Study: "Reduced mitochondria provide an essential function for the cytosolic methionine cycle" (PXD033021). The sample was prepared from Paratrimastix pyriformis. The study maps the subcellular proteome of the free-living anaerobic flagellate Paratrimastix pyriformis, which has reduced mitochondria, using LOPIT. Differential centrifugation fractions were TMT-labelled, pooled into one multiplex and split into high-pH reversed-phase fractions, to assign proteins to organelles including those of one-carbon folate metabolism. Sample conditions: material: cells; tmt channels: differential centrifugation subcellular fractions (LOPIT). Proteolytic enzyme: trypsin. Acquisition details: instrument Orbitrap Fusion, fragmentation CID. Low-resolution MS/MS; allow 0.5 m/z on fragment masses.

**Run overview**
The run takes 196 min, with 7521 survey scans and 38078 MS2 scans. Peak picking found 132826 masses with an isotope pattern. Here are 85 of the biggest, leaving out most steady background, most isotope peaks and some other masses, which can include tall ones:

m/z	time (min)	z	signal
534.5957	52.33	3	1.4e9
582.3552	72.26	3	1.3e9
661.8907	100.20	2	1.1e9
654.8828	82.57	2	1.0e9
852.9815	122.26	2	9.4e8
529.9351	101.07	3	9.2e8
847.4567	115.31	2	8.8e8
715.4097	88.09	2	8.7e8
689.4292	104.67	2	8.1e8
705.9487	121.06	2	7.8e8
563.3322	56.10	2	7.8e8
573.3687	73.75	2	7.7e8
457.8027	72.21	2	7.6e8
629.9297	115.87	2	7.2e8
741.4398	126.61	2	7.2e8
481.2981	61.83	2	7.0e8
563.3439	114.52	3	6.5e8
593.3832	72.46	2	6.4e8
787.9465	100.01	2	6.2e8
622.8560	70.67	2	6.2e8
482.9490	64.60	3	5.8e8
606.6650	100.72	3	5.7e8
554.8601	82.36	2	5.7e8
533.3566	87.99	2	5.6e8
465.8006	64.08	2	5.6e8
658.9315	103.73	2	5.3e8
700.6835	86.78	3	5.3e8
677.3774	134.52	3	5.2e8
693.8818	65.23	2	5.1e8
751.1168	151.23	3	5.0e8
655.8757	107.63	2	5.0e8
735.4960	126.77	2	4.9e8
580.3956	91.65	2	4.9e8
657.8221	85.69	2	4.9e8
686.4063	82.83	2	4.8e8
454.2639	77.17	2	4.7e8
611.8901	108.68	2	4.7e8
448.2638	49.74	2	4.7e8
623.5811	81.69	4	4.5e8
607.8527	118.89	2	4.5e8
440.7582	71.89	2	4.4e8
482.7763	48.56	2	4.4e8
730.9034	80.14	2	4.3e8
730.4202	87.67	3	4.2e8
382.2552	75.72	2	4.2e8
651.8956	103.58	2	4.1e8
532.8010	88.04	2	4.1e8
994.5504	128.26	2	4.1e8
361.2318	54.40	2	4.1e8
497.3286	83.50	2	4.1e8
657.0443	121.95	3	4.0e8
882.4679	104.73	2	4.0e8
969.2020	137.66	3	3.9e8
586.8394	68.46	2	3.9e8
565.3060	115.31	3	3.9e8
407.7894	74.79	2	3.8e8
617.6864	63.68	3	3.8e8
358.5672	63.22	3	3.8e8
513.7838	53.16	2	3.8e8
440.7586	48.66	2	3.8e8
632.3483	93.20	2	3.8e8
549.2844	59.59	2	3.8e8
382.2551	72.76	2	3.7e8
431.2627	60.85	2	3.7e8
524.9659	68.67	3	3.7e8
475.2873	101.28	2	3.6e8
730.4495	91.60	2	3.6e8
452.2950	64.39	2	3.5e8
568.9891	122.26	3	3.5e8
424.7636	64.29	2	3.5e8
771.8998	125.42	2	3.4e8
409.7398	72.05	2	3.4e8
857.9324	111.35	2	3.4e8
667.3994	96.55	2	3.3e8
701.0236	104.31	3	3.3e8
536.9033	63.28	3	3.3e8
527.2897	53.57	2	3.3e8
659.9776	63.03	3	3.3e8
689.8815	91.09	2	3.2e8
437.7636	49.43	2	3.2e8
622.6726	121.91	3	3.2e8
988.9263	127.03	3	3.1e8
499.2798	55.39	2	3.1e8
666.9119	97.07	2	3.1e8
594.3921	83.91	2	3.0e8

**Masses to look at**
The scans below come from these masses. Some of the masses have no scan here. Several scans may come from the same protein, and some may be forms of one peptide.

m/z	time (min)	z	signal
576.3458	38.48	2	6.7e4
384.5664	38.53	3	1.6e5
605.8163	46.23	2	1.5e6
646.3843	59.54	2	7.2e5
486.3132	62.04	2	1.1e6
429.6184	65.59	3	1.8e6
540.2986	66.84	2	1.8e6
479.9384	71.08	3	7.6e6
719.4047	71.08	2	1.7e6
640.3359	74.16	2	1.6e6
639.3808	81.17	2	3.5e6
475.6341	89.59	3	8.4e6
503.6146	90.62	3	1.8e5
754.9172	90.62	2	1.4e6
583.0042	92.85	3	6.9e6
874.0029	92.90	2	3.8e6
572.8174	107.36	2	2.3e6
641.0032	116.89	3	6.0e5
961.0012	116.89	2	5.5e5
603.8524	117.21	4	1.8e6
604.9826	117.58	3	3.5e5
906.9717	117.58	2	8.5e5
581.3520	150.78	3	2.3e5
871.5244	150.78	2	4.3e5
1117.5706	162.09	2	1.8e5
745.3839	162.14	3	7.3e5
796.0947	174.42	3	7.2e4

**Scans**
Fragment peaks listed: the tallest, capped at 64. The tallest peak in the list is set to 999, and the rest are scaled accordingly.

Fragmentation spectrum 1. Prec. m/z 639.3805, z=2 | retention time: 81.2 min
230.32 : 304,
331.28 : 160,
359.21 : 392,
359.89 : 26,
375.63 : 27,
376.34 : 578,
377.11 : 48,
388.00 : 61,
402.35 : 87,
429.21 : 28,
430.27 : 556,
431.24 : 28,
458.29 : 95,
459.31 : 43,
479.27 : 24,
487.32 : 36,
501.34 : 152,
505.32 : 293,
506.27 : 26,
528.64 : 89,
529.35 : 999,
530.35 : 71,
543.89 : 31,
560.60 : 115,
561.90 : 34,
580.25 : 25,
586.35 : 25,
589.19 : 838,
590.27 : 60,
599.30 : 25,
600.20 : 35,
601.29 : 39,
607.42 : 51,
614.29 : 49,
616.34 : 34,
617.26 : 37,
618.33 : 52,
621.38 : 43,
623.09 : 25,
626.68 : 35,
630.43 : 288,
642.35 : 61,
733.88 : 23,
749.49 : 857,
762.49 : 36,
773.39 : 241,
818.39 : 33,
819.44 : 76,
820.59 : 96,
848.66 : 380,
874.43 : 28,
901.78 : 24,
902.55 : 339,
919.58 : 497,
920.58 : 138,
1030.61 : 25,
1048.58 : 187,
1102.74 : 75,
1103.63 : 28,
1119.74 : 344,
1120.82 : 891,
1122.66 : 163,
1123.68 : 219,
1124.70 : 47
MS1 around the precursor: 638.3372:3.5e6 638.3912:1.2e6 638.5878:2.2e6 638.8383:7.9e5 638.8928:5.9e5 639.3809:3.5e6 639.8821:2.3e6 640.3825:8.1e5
Shortlist:
#1 [TMT6plex]-EAVIMEK[TMT6plex] (possible, 50%)
#2 [TMT6plex]-EAVLMEK[TMT6plex] (possible, 50%)
These differ only by I and L, which have the same mass.
Interpreted peaks (top candidate): 376.34 y_1 | 505.32 y_2 | 749.49 y_4 | 848.66 y_5 | 919.58 y_6 | 359.21 b_1 | 430.27 b_2 | 529.35 b_3 | 642.35 b_4 | 773.39 b_5 | 902.55 b_6 | 487.32 y_2-H2O | 618.33 y_3-H2O | 331.28 a_1 | 402.35 a_2 | 501.34 a_3 | 630.43 precursor-H2O²⁺ | 431.24 b_2 isotope | 506.27 y_2 isotope | 530.35 b_3 isotope | 920.58 y_6 isotope

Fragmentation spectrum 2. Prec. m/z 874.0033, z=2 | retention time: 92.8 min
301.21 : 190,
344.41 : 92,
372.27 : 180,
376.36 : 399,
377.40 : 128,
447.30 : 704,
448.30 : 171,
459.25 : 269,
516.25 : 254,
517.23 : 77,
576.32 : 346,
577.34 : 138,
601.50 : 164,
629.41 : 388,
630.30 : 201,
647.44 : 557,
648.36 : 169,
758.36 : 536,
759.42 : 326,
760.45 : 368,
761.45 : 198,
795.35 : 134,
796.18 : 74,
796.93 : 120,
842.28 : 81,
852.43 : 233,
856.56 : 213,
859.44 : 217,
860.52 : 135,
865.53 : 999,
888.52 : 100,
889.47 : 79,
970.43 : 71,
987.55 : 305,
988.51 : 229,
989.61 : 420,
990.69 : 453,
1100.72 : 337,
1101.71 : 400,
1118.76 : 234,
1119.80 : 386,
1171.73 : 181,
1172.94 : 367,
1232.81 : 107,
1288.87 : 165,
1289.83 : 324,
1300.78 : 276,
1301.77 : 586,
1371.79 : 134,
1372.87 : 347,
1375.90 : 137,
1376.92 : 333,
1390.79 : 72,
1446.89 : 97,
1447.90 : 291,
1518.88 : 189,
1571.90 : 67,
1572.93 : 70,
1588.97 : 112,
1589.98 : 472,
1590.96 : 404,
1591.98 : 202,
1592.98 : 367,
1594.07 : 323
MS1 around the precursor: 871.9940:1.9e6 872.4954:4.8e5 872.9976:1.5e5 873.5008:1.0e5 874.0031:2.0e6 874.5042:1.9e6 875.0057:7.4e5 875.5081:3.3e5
Shortlist:
#1 [TMT6plex]-AASGLETQLAEAK[TMT6plex] (confident, 99%)
Interpreted peaks: 376.36 y_1 | 447.30 y_2 | 576.32 y_3 | 647.44 y_4 | 760.45 y_5 | 888.52 y_6 | 989.61 y_7 | 1118.76 y_8 | 1288.87 y_10 | 1375.90 y_11 | 1446.89 y_12 | 301.21 b_1 | 372.27 b_2 | 459.25 b_3 | 516.25 b_4 | 629.41 b_5 | 758.36 b_6 | 859.44 b_7 | 987.55 b_8 | 1100.72 b_9 | 1171.73 b_10 | 1300.78 b_11 | 1371.79 b_12 | 970.43 b_8-NH3 | 344.41 a_2 | 601.50 a_5 | 377.40 y_1 isotope | 448.30 y_2 isotope | 517.23 b_4 isotope | 577.34 y_3 isotope | 630.30 b_5 isotope | 648.36 y_4 isotope | 759.42 b_6 isotope | 761.45 y_5 isotope | 860.52 b_7 isotope | 988.51 b_8 isotope

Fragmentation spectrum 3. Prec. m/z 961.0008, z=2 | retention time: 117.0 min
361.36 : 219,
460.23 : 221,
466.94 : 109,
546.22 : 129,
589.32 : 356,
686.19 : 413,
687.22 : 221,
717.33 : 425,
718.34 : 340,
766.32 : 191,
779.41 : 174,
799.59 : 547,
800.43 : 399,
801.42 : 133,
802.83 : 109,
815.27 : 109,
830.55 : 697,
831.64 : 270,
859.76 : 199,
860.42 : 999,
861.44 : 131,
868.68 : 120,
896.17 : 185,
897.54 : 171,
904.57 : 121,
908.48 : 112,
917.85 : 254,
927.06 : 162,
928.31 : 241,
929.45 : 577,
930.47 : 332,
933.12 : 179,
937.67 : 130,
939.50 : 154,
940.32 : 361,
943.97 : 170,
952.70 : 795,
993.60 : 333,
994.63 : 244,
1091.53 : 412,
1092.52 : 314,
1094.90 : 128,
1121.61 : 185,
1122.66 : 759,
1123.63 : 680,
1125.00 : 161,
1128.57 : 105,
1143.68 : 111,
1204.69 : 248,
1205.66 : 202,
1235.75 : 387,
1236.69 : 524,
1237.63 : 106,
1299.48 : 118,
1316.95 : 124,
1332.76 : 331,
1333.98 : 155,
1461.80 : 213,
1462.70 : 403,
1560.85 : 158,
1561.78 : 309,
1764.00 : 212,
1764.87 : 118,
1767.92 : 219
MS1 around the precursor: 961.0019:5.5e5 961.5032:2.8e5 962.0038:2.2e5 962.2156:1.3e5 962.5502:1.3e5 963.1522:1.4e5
Shortlist:
#1 [TMT6plex]-MVEQLYELPTERPS (confident, 99%)
Interpreted peaks: 589.32 y_5 | 799.59 y_7 | 1091.53 y_9 | 1204.69 y_10 | 1332.76 y_11 | 1461.80 y_12 | 1560.85 y_13 | 361.36 b_1 | 460.23 b_2 | 717.33 b_4 | 830.55 b_5 | 993.60 b_6 | 1122.66 b_7 | 1235.75 b_8 | 831.64 b_5 isotope | 994.63 b_6 isotope | 1092.52 y_9 isotope | 1123.63 b_7 isotope | 1205.66 y_10 isotope

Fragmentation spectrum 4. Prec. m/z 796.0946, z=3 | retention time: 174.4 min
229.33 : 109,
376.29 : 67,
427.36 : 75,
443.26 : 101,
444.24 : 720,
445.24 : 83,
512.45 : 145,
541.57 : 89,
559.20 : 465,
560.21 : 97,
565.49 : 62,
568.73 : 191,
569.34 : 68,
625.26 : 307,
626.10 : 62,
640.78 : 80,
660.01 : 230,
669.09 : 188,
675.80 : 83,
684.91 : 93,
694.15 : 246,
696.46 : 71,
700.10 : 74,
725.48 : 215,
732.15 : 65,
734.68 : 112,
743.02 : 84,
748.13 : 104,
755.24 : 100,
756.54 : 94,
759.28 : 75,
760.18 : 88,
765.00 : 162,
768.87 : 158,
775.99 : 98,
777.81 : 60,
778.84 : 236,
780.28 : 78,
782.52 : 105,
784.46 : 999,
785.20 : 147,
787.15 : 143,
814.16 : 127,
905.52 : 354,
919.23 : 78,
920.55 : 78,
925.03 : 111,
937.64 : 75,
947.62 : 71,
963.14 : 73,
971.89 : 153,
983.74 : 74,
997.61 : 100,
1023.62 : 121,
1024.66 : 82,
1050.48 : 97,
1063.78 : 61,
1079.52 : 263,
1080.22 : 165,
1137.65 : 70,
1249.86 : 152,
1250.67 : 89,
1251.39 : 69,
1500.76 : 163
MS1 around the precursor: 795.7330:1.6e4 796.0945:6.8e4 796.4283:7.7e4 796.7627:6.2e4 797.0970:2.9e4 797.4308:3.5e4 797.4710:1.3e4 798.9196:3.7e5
Shortlist:
#1 [TMT6plex]-GGVPELAGLLISMC[Carbamidomethyl]SLDPTAR (confident, 99%)
Interpreted peaks: 444.24 y_4 | 559.20 y_5 | 759.28 y_7 | 919.23 y_8 | 1050.48 y_9 | 1137.65 y_10 | 443.26 b_3 | 782.52 b_6 | 1023.62 b_9 | 568.73 b_10²⁺ | 1249.86 b_11 | 625.26 b_11²⁺ | 669.09 b_12²⁺ | 734.68 b_13²⁺ | 971.89 b_17²⁺ | 660.01 b_12-H2O²⁺ | 725.48 b_13-H2O²⁺ | 905.52 b_16-H2O²⁺ | 963.14 b_17-H2O²⁺ | 512.45 b_9²⁺ or a_4 | 445.24 y_4 isotope | 560.21 y_5 isotope | 1024.66 b_9 isotope

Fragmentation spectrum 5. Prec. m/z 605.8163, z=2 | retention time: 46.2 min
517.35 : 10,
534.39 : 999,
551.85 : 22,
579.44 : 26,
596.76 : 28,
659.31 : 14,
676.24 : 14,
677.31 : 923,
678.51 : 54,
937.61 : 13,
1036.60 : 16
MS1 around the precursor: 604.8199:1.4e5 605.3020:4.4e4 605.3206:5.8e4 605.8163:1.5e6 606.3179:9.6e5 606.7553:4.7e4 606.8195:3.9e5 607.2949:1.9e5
Shortlist:
#1 [TMT6plex]-TGSSDPYVR (probable, 90%)
Interpreted peaks: 534.39 y_4 | 677.31 b_5 | 937.61 b_7 | 1036.60 b_8 | 659.31 b_5-H2O | 596.76 precursor-H2O²⁺

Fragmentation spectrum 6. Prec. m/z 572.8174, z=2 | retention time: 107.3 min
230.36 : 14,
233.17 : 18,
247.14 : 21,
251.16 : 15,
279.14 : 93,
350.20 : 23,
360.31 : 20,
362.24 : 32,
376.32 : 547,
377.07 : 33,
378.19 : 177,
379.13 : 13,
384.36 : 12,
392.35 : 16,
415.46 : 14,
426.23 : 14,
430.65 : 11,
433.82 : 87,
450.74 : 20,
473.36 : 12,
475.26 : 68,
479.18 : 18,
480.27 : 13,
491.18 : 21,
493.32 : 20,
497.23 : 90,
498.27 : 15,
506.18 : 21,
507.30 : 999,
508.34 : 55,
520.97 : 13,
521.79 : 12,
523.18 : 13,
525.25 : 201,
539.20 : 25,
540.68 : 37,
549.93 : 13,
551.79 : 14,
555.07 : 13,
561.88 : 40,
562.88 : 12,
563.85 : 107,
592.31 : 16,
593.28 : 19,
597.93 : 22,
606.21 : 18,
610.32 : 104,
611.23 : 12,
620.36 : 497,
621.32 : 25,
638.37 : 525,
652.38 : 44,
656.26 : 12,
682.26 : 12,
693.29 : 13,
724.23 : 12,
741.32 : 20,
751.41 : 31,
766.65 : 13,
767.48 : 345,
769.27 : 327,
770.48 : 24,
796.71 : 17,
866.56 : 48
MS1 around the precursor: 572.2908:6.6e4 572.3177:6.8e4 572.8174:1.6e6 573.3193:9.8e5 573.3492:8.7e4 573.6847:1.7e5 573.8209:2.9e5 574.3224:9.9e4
Shortlist:
#1 YDVFLMK[TMT6plex] (confident, 99%)
Interpreted peaks: 376.32 y_1 | 507.30 y_2 | 620.36 y_3 | 767.48 y_4 | 866.56 y_5 | 433.82 y_5²⁺ | 279.14 b_2 | 378.19 b_3 | 525.25 b_4 | 638.37 b_5 | 769.27 b_6 | 751.41 b_6-H2O | 350.20 a_3 | 497.23 a_4 | 610.32 a_5 | 563.85 precursor-H2O²⁺ | 379.13 b_3 isotope | 508.34 y_2 isotope

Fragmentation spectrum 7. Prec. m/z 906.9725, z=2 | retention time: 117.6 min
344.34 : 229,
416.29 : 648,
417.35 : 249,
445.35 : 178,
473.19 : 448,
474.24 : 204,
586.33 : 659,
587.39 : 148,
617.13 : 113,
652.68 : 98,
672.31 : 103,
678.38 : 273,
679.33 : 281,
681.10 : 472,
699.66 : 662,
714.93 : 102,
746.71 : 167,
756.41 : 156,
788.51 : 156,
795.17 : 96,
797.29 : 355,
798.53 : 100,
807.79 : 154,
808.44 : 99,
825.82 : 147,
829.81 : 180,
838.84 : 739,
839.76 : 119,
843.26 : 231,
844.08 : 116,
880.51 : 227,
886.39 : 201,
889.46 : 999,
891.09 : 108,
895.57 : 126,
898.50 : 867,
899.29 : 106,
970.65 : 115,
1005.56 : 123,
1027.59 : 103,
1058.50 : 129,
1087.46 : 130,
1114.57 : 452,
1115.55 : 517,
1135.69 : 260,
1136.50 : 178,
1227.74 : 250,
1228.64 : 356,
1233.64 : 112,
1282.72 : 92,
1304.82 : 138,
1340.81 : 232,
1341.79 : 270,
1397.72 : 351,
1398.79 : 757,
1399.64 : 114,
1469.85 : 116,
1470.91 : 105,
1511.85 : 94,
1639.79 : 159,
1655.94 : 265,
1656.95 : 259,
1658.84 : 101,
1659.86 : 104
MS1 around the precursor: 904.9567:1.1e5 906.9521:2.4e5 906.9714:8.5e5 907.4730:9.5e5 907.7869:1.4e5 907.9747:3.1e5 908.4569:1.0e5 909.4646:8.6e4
Shortlist:
#1 [TMT6plex]-NELIGSYEFDLQR (confident, 99%)
Interpreted peaks: 416.29 y_3 | 678.38 y_5 | 970.65 y_7 | 1114.57 y_9 | 1227.74 y_10 | 1340.81 y_11 | 1469.85 y_12 | 344.34 b_1 | 473.19 b_2 | 586.33 b_3 | 699.66 b_4 | 756.41 b_5 | 1135.69 b_8 | 1282.72 b_9 | 1397.72 b_10 | 445.35 a_2 | 417.35 y_3 isotope | 587.39 b_3 isotope | 1136.50 b_8 isotope | 1470.91 y_12 isotope

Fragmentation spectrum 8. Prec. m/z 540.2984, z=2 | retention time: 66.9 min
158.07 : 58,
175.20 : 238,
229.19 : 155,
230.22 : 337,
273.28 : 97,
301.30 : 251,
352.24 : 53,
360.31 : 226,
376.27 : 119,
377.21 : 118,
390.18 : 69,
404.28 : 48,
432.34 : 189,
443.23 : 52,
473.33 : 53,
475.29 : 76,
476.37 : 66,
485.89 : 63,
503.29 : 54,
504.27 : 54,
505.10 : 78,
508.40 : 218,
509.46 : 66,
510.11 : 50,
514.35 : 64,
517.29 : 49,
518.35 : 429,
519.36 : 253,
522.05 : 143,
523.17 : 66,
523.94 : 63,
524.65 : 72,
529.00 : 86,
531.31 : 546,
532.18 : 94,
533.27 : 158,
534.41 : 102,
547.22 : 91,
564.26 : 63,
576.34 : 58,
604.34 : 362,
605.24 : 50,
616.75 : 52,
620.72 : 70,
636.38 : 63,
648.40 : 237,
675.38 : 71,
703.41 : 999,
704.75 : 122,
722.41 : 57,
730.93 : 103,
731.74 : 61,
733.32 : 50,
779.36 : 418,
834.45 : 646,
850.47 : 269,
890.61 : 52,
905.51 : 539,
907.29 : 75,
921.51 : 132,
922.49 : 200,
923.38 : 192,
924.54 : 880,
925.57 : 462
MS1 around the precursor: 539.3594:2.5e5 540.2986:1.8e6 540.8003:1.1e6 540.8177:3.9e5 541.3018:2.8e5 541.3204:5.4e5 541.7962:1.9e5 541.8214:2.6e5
Shortlist:
#1 [TMT6plex]-AMTAVMAR (confident, 99%)
Interpreted peaks: 175.20 y_1 | 377.21 y_3 | 547.22 y_5 | 648.40 y_6 | 779.36 y_7 | 390.18 y_7²⁺ | 301.30 b_1 | 432.34 b_2 | 533.27 b_3 | 604.34 b_4 | 703.41 b_5 | 834.45 b_6 | 905.51 b_7 | 158.07 y_1-NH3 | 229.19 y_2-NH3 | 273.28 a_1 | 404.28 a_2 | 576.34 a_4 | 675.38 a_5 | 531.31 precursor-H2O²⁺ | 605.24 b_4 isotope

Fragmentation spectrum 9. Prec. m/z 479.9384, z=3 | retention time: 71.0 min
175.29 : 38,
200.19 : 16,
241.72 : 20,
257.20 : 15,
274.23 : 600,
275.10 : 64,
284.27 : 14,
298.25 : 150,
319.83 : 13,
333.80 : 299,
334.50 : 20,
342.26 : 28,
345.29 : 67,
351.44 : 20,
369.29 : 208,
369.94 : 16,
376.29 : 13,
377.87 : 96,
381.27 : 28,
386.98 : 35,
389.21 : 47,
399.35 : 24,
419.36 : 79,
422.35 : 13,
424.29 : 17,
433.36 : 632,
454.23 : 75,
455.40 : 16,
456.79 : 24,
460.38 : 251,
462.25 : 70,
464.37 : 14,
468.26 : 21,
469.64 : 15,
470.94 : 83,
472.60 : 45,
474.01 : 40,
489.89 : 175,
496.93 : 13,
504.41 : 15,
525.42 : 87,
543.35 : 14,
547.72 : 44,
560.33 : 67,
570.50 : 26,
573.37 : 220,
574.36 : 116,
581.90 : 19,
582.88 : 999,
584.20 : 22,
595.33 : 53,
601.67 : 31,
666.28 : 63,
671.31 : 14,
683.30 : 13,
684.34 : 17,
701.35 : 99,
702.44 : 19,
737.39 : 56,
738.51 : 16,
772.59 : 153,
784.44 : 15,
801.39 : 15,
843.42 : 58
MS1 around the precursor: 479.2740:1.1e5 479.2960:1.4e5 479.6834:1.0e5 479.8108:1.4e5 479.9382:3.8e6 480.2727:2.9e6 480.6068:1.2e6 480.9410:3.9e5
Shortlist:
#1 [TMT6plex]-DHLAAQLADVR (confident, 99%)
Interpreted peaks: 175.29 y_1 | 274.23 y_2 | 389.21 y_3 | 460.38 y_4 | 573.37 y_5 | 701.35 y_6 | 772.59 y_7 | 386.98 y_7²⁺ | 843.42 y_8 | 345.29 b_1 | 595.33 b_3 | 298.25 b_3²⁺ | 666.28 b_4 | 333.80 b_4²⁺ | 737.39 b_5 | 369.29 b_5²⁺ | 433.36 b_6²⁺ | 489.89 b_7²⁺ | 525.42 b_8²⁺ | 582.88 b_9²⁺ | 377.87 y_7-H2O²⁺ | 454.23 a_2 | 702.44 y_6 isotope | 738.51 b_5 isotope

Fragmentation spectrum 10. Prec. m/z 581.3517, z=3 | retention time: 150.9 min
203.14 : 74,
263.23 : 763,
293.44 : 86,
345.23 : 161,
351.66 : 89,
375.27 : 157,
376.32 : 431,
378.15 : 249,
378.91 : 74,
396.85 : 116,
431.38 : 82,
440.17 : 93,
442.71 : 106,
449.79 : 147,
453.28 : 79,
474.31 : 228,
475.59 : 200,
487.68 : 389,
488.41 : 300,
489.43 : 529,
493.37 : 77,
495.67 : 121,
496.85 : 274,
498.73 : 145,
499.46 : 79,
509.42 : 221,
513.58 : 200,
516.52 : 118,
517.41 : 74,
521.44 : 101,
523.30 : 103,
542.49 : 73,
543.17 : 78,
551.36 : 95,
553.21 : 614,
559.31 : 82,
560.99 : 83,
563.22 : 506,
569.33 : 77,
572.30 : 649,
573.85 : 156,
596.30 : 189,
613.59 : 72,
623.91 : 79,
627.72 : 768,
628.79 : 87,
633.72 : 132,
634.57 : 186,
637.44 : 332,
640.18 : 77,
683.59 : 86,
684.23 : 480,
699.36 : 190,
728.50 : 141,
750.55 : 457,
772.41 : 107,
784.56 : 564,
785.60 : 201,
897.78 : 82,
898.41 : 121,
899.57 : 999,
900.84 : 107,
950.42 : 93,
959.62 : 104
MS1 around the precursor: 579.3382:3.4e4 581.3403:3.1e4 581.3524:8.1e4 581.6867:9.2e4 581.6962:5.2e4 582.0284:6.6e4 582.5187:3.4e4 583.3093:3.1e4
Shortlist:
#1 [TMT6plex]-VPGLPVSIIYEGLR (probable, 90%)
Interpreted peaks: 345.23 y_3 | 474.31 y_4 | 637.44 y_5 | 750.55 y_6 | 950.42 y_8 | 573.85 y_10²⁺ | 596.30 b_4 | 440.17 b_7²⁺ | 496.85 b_8²⁺ | 553.21 b_9²⁺ | 699.36 b_11²⁺ | 784.56 b_13²⁺ | 431.38 b_7-H2O²⁺

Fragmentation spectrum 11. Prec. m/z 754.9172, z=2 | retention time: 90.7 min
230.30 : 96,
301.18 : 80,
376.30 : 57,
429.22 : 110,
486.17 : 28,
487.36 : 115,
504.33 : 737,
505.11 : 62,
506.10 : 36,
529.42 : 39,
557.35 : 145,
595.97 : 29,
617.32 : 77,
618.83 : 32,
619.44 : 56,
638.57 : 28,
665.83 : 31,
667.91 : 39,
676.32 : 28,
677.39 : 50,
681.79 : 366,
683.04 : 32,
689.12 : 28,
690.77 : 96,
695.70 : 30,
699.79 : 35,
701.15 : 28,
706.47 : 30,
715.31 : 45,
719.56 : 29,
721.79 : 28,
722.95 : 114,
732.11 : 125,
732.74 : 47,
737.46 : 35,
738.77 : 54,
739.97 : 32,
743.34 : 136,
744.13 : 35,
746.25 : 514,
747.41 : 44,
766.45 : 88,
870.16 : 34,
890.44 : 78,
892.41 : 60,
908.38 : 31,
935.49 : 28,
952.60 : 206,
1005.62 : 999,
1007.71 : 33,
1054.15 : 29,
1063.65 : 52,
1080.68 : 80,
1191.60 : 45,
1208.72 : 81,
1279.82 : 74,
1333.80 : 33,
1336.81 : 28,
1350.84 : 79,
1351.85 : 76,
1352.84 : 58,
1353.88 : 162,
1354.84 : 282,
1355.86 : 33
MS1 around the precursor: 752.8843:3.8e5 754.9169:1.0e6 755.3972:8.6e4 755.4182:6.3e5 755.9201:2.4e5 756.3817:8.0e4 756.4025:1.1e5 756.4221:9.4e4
Shortlist:
#1 [TMT6plex]-AQQWFDK[TMT6plex]Q (confident, 99%)
Interpreted peaks: 504.33 y_2 | 619.44 y_3 | 766.45 y_4 | 952.60 y_5 | 1080.68 y_6 | 1208.72 y_7 | 301.18 b_1 | 429.22 b_2 | 557.35 b_3 | 743.34 b_4 | 890.44 b_5 | 1005.62 b_6 | 681.79 b_7²⁺ | 487.36 y_2-NH3 | 935.49 y_5-NH3 | 1063.65 y_6-NH3 | 1191.60 y_7-NH3 | 529.42 a_3 | 746.25 precursor-H2O²⁺

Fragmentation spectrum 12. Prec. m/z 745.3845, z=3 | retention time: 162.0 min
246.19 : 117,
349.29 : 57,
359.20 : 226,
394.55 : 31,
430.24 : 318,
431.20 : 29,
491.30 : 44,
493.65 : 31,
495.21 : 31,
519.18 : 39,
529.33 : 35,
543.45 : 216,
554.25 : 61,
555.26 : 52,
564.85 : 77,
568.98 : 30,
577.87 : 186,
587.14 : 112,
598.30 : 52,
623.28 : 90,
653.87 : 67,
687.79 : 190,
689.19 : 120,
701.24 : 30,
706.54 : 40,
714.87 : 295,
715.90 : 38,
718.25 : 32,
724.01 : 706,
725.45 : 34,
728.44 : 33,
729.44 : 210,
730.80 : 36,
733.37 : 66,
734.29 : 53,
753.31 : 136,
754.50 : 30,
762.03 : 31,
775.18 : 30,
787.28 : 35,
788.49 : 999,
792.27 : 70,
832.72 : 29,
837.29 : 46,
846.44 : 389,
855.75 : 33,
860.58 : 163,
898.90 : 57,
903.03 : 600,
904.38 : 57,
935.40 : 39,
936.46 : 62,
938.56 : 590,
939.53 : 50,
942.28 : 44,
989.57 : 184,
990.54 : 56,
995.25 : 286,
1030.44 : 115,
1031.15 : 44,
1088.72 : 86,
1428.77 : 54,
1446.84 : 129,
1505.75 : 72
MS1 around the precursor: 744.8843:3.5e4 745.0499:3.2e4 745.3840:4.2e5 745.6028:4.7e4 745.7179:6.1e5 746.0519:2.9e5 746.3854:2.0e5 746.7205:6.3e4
Shortlist:
#1 [TMT6plex]-AVEC[Carbamidomethyl]VPTC[Carbamidomethyl]VEMWLALAR (confident, 99%)
Interpreted peaks: 246.19 y_2 | 359.20 y_3 | 430.24 y_4 | 543.45 y_5 | 729.44 y_6 | 860.58 y_7 | 989.57 y_8 | 495.21 y_8²⁺ | 1088.72 y_9 | 1446.84 y_12 | 724.01 y_12²⁺ | 529.33 b_3 | 689.19 b_4 | 788.49 b_5 | 623.28 b_9²⁺ | 687.79 b_10²⁺ | 1505.75 b_11 | 753.31 b_11²⁺ | 846.44 b_12²⁺ | 903.03 b_13²⁺ | 938.56 b_14²⁺ | 995.25 b_15²⁺ | 1030.44 b_16²⁺ | 1428.77 y_12-H2O | 714.87 y_12-H2O²⁺ | 564.85 b_8-H2O²⁺ | 431.20 y_4 isotope | 990.54 y_8 isotope

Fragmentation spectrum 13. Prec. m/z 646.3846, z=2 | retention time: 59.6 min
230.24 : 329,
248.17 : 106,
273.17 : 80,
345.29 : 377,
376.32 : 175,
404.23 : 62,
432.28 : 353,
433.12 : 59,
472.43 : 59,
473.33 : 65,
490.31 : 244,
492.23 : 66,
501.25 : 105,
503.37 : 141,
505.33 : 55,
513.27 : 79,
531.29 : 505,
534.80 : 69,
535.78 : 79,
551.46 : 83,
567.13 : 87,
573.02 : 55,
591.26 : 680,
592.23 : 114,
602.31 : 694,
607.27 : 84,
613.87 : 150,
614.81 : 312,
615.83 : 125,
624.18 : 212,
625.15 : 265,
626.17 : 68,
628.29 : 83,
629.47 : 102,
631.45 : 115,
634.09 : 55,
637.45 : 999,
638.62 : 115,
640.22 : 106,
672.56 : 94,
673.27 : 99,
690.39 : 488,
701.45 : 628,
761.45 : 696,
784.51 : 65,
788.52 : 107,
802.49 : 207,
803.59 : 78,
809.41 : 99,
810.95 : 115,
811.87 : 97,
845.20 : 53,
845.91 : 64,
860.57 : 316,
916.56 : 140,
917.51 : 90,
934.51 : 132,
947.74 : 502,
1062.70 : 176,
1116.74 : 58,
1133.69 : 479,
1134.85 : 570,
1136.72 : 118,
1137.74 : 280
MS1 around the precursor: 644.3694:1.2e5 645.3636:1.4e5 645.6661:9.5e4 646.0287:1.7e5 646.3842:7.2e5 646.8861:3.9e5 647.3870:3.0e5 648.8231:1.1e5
Shortlist:
#1 [TMT6plex]-DSVAVTNK[TMT6plex] (confident, 99%)
Interpreted peaks: 376.32 y_1 | 490.31 y_2 | 591.26 y_3 | 690.39 y_4 | 761.45 y_5 | 860.57 y_6 | 947.74 y_7 | 345.29 b_1 | 432.28 b_2 | 531.29 b_3 | 602.31 b_4 | 701.45 b_5 | 802.49 b_6 | 916.56 b_7 | 472.43 y_2-H2O | 473.33 y_2-NH3 | 513.27 b_3-H2O | 784.51 b_6-H2O | 404.23 a_2 | 503.37 a_3 | 637.45 precursor-H2O²⁺ | 433.12 b_2 isotope | 592.23 y_3 isotope | 803.59 b_6 isotope | 917.51 b_7 isotope

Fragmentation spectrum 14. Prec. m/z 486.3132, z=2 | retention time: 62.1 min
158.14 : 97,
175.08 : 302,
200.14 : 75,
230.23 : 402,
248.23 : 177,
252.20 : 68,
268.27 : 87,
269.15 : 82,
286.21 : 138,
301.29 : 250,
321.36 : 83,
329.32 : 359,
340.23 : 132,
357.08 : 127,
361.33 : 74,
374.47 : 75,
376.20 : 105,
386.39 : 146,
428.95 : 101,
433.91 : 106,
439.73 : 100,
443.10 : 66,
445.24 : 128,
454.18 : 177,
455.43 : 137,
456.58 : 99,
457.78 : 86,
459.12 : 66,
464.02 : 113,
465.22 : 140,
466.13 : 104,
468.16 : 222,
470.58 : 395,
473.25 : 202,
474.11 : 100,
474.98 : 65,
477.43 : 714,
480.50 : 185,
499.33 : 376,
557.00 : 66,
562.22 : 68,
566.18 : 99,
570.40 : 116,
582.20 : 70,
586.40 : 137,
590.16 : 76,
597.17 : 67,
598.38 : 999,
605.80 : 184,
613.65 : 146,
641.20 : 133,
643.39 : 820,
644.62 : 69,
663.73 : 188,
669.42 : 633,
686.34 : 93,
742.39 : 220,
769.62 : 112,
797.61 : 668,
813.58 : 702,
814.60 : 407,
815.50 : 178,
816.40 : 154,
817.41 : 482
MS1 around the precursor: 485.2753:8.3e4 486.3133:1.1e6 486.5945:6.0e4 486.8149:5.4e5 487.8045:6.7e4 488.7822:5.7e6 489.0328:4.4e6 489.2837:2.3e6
Shortlist:
#1 [TMT6plex]-VGLVAQR (probable, 95%)
Interpreted peaks: 175.08 y_1 | 473.25 y_4 | 586.40 y_5 | 643.39 y_6 | 329.32 b_1 | 386.39 b_2 | 499.33 b_3 | 598.38 b_4 | 669.42 b_5 | 797.61 b_6 | 301.29 a_1 | 570.40 a_4 | 477.43 precursor-H2O²⁺

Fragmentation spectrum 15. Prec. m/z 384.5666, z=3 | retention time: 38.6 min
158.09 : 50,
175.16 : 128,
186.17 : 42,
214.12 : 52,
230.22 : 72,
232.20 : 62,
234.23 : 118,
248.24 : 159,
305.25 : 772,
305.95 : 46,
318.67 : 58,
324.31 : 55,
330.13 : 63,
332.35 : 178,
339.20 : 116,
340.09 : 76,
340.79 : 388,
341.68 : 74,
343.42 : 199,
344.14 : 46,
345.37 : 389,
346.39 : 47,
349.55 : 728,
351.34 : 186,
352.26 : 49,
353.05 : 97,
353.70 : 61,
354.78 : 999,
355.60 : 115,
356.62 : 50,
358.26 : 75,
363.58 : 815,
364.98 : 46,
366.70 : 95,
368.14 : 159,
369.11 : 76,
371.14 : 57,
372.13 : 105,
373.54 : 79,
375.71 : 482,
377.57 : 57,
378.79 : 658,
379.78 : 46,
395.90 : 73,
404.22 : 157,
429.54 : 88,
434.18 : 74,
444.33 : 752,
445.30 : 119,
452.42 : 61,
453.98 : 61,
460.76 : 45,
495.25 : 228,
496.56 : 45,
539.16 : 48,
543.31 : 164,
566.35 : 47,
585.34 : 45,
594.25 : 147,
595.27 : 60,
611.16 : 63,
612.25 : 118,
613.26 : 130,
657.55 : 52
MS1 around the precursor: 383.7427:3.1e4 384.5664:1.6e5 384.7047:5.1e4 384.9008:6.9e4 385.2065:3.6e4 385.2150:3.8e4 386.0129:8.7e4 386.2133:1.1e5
Shortlist:
#1 [TMT6plex]-QHNVVLGR (confident, 99%)
Interpreted peaks: 175.16 y_1 | 232.20 y_2 | 345.37 y_3 | 444.33 y_4 | 543.31 y_5 | 657.55 y_6 | 358.26 b_1 | 495.25 b_2 | 248.24 b_2²⁺ | 305.25 b_3²⁺ | 354.78 b_4²⁺ | 404.22 b_5²⁺ | 378.79 precursor-H2O³⁺ | 445.30 y_4 isotope

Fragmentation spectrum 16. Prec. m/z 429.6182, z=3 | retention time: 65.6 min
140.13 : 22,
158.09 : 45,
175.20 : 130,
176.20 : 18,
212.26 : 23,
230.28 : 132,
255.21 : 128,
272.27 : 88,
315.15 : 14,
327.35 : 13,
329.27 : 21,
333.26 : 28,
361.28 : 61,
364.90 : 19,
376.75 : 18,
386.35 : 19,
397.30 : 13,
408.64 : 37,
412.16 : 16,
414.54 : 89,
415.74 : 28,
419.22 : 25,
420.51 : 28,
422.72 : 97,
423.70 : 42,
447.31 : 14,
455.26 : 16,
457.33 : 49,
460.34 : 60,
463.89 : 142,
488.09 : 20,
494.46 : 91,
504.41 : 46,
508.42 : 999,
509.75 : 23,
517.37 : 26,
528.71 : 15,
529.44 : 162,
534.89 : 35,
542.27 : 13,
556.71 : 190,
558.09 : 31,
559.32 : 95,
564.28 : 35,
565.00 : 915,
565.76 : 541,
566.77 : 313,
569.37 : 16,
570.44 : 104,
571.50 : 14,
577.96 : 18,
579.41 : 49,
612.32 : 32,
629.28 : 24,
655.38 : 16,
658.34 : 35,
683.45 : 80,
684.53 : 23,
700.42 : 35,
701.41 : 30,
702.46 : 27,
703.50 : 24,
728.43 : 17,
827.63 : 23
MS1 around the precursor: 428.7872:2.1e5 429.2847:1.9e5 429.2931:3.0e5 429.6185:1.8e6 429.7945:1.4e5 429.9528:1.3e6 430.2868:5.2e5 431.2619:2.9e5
Shortlist:
#1 [TMT6plex]-MVVVK[TMT6plex]PR (confident, 99%)
Interpreted peaks: 175.20 y_1 | 272.27 y_2 | 827.63 y_5 | 414.54 y_5²⁺ | 463.89 y_6²⁺ | 361.28 b_1 | 460.34 b_2 | 559.32 b_3 | 658.34 b_4 | 508.42 b_5²⁺ | 556.71 b_6²⁺ | 255.21 y_2-NH3 | 333.26 a_1

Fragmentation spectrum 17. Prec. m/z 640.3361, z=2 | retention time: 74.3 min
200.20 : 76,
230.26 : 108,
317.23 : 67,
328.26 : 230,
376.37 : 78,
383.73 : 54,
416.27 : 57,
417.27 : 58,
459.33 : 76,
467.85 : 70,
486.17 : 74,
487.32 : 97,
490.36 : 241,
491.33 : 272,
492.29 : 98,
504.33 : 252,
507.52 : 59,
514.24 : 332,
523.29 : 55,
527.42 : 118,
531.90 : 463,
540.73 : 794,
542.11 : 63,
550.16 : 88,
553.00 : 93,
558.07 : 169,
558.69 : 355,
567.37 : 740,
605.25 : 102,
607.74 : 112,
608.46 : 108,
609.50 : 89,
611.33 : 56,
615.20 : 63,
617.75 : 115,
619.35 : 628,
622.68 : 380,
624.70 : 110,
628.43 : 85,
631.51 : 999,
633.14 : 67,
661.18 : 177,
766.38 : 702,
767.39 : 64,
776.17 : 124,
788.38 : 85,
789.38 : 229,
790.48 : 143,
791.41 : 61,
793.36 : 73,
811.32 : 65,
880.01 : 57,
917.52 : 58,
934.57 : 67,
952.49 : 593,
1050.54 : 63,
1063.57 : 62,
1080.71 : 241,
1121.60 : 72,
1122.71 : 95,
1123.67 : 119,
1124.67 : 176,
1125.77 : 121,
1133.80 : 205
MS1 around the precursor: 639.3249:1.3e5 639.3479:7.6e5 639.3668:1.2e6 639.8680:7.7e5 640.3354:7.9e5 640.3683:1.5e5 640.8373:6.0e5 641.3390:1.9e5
Compared with scan 11, this peptide measures about 229.16 Da lighter. Recurring here: scan 11's y_2, y_3, y_4, y_5 and y_6. Shifted by that mass: scan 11's b_2 to 200.20, b_3 to 328.26, b_4 to 514.24, b_5 to 661.18, b_6 to 776.17.
Shortlist:
#1 AQQWFDK[TMT6plex]Q (confident, 99%)
Interpreted peaks: 504.33 y_2 | 619.35 y_3 | 766.38 y_4 | 383.73 y_4²⁺ | 952.49 y_5 | 1080.71 y_6 | 540.73 y_6²⁺ | 200.20 b_2 | 328.26 b_3 | 514.24 b_4 | 661.18 b_5 | 776.17 b_6 | 1133.80 b_7 | 567.37 b_7²⁺ | 487.32 y_2-NH3 | 934.57 y_5-H2O | 1063.57 y_6-NH3 | 531.90 y_6-H2O²⁺ | 631.51 precursor-H2O²⁺ | 767.39 y_4 isotope

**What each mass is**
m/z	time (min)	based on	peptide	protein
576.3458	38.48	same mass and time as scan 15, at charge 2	[TMT6plex]-QHNVVLGR	Pre-mRNA-processing factor 6 (A0ABQ8U9I2)
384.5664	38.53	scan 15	[TMT6plex]-QHNVVLGR	Pre-mRNA-processing factor 6 (A0ABQ8U9I2)
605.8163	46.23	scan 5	[TMT6plex]-TGSSDPYVR	Growth hormone-regulated TBC protein 1 (A0ABQ8UJ36)
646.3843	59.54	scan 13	[TMT6plex]-DSVAVTNK[TMT6plex]	Growth hormone-regulated TBC protein 1 (A0ABQ8UJ36)
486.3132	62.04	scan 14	[TMT6plex]-VGLVAQR	Multi antimicrobial extrusion (A0ABQ8U8N9)
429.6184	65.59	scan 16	[TMT6plex]-MVVVK[TMT6plex]PR	Growth hormone-regulated TBC protein 1 (A0ABQ8UJ36)
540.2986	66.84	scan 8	[TMT6plex]-AMTAVMAR	Pre-mRNA-processing factor 6 (A0ABQ8U9I2)
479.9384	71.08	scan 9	[TMT6plex]-DHLAAQLADVR	Uncharacterized protein (A0ABQ8UGV2)
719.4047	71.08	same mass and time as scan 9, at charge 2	[TMT6plex]-DHLAAQLADVR	Uncharacterized protein (A0ABQ8UGV2)
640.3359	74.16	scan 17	AQQWFDK[TMT6plex]Q	60S ribosomal protein L13a (A0ABQ8UI61)
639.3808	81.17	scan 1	[TMT6plex]-EAVIMEK[TMT6plex] (I or L uncertain)	Cilia- and flagella-associated protein 45 (A0ABQ8UL05)
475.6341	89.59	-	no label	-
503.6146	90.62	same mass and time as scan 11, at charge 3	[TMT6plex]-AQQWFDK[TMT6plex]Q	60S ribosomal protein L13a (A0ABQ8UI61)
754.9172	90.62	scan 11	[TMT6plex]-AQQWFDK[TMT6plex]Q	60S ribosomal protein L13a (A0ABQ8UI61)
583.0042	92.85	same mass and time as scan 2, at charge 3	[TMT6plex]-AASGLETQLAEAK[TMT6plex]	Uncharacterized protein (A0ABQ8UGV2)
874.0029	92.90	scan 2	[TMT6plex]-AASGLETQLAEAK[TMT6plex]	Uncharacterized protein (A0ABQ8UGV2)
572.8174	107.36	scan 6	YDVFLMK[TMT6plex]	60S ribosomal protein L13a (A0ABQ8UI61)
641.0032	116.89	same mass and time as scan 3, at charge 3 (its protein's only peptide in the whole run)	[TMT6plex]-MVEQLYELPTERPS	Tyrosine-protein kinase ephrin type A/B receptor-like domain-containing protein (A0ABQ8UWG1) (rests on one peptide)
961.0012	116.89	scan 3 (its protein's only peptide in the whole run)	[TMT6plex]-MVEQLYELPTERPS	Tyrosine-protein kinase ephrin type A/B receptor-like domain-containing protein (A0ABQ8UWG1) (rests on one peptide)
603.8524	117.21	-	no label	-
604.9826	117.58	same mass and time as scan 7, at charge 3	[TMT6plex]-NELIGSYEFDLQR	Growth hormone-regulated TBC protein 1 (A0ABQ8UJ36)
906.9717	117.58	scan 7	[TMT6plex]-NELIGSYEFDLQR	Growth hormone-regulated TBC protein 1 (A0ABQ8UJ36)
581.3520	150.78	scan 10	[TMT6plex]-VPGLPVSIIYEGLR	Multi antimicrobial extrusion (A0ABQ8U8N9)
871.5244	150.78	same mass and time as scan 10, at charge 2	[TMT6plex]-VPGLPVSIIYEGLR	Multi antimicrobial extrusion (A0ABQ8U8N9)
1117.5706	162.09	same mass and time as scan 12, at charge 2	[TMT6plex]-AVEC[Carbamidomethyl]VPTC[Carbamidomethyl]VEMWLALAR	Pre-mRNA-processing factor 6 (A0ABQ8U9I2)
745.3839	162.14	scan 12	[TMT6plex]-AVEC[Carbamidomethyl]VPTC[Carbamidomethyl]VEMWLALAR	Pre-mRNA-processing factor 6 (A0ABQ8U9I2)
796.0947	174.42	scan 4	[TMT6plex]-GGVPELAGLLISMC[Carbamidomethyl]SLDPTAR	Uncharacterized protein (A0ABQ8UGV2)

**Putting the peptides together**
- Scans 2, 4 and 9: 3 peptides of Uncharacterized protein (PAPYR_6897, A0ABQ8UGV2). These scans cover residues 586-606, 1737-1747 and 1753-1765 of its 2137 residues.
- Scans 5, 7, 13 and 16: 4 peptides of Growth hormone-regulated TBC protein 1 (PAPYR_4765, A0ABQ8UJ36). These scans cover residues 106-118, 305-312, 501-507 and 529-537 of its 1229 residues.
- Scans 6, 11 and 17: 2 peptides of 60S ribosomal protein L13a (PAPYR_5686, A0ABQ8UI61). These scans cover residues 70-76 and 180-187 of its 187 residues.
- Scans 8, 12 and 15: 3 peptides of Pre-mRNA-processing factor 6 (PAPYR_10087, A0ABQ8U9I2). These scans cover residues 55-71, 126-133 and 469-476 of its 527 residues.
- Scans 10 and 14: 2 peptides of Multi antimicrobial extrusion (PAPYR_9312, A0ABQ8U8N9). These scans cover residues 122-128 and 172-185 of its 580 residues.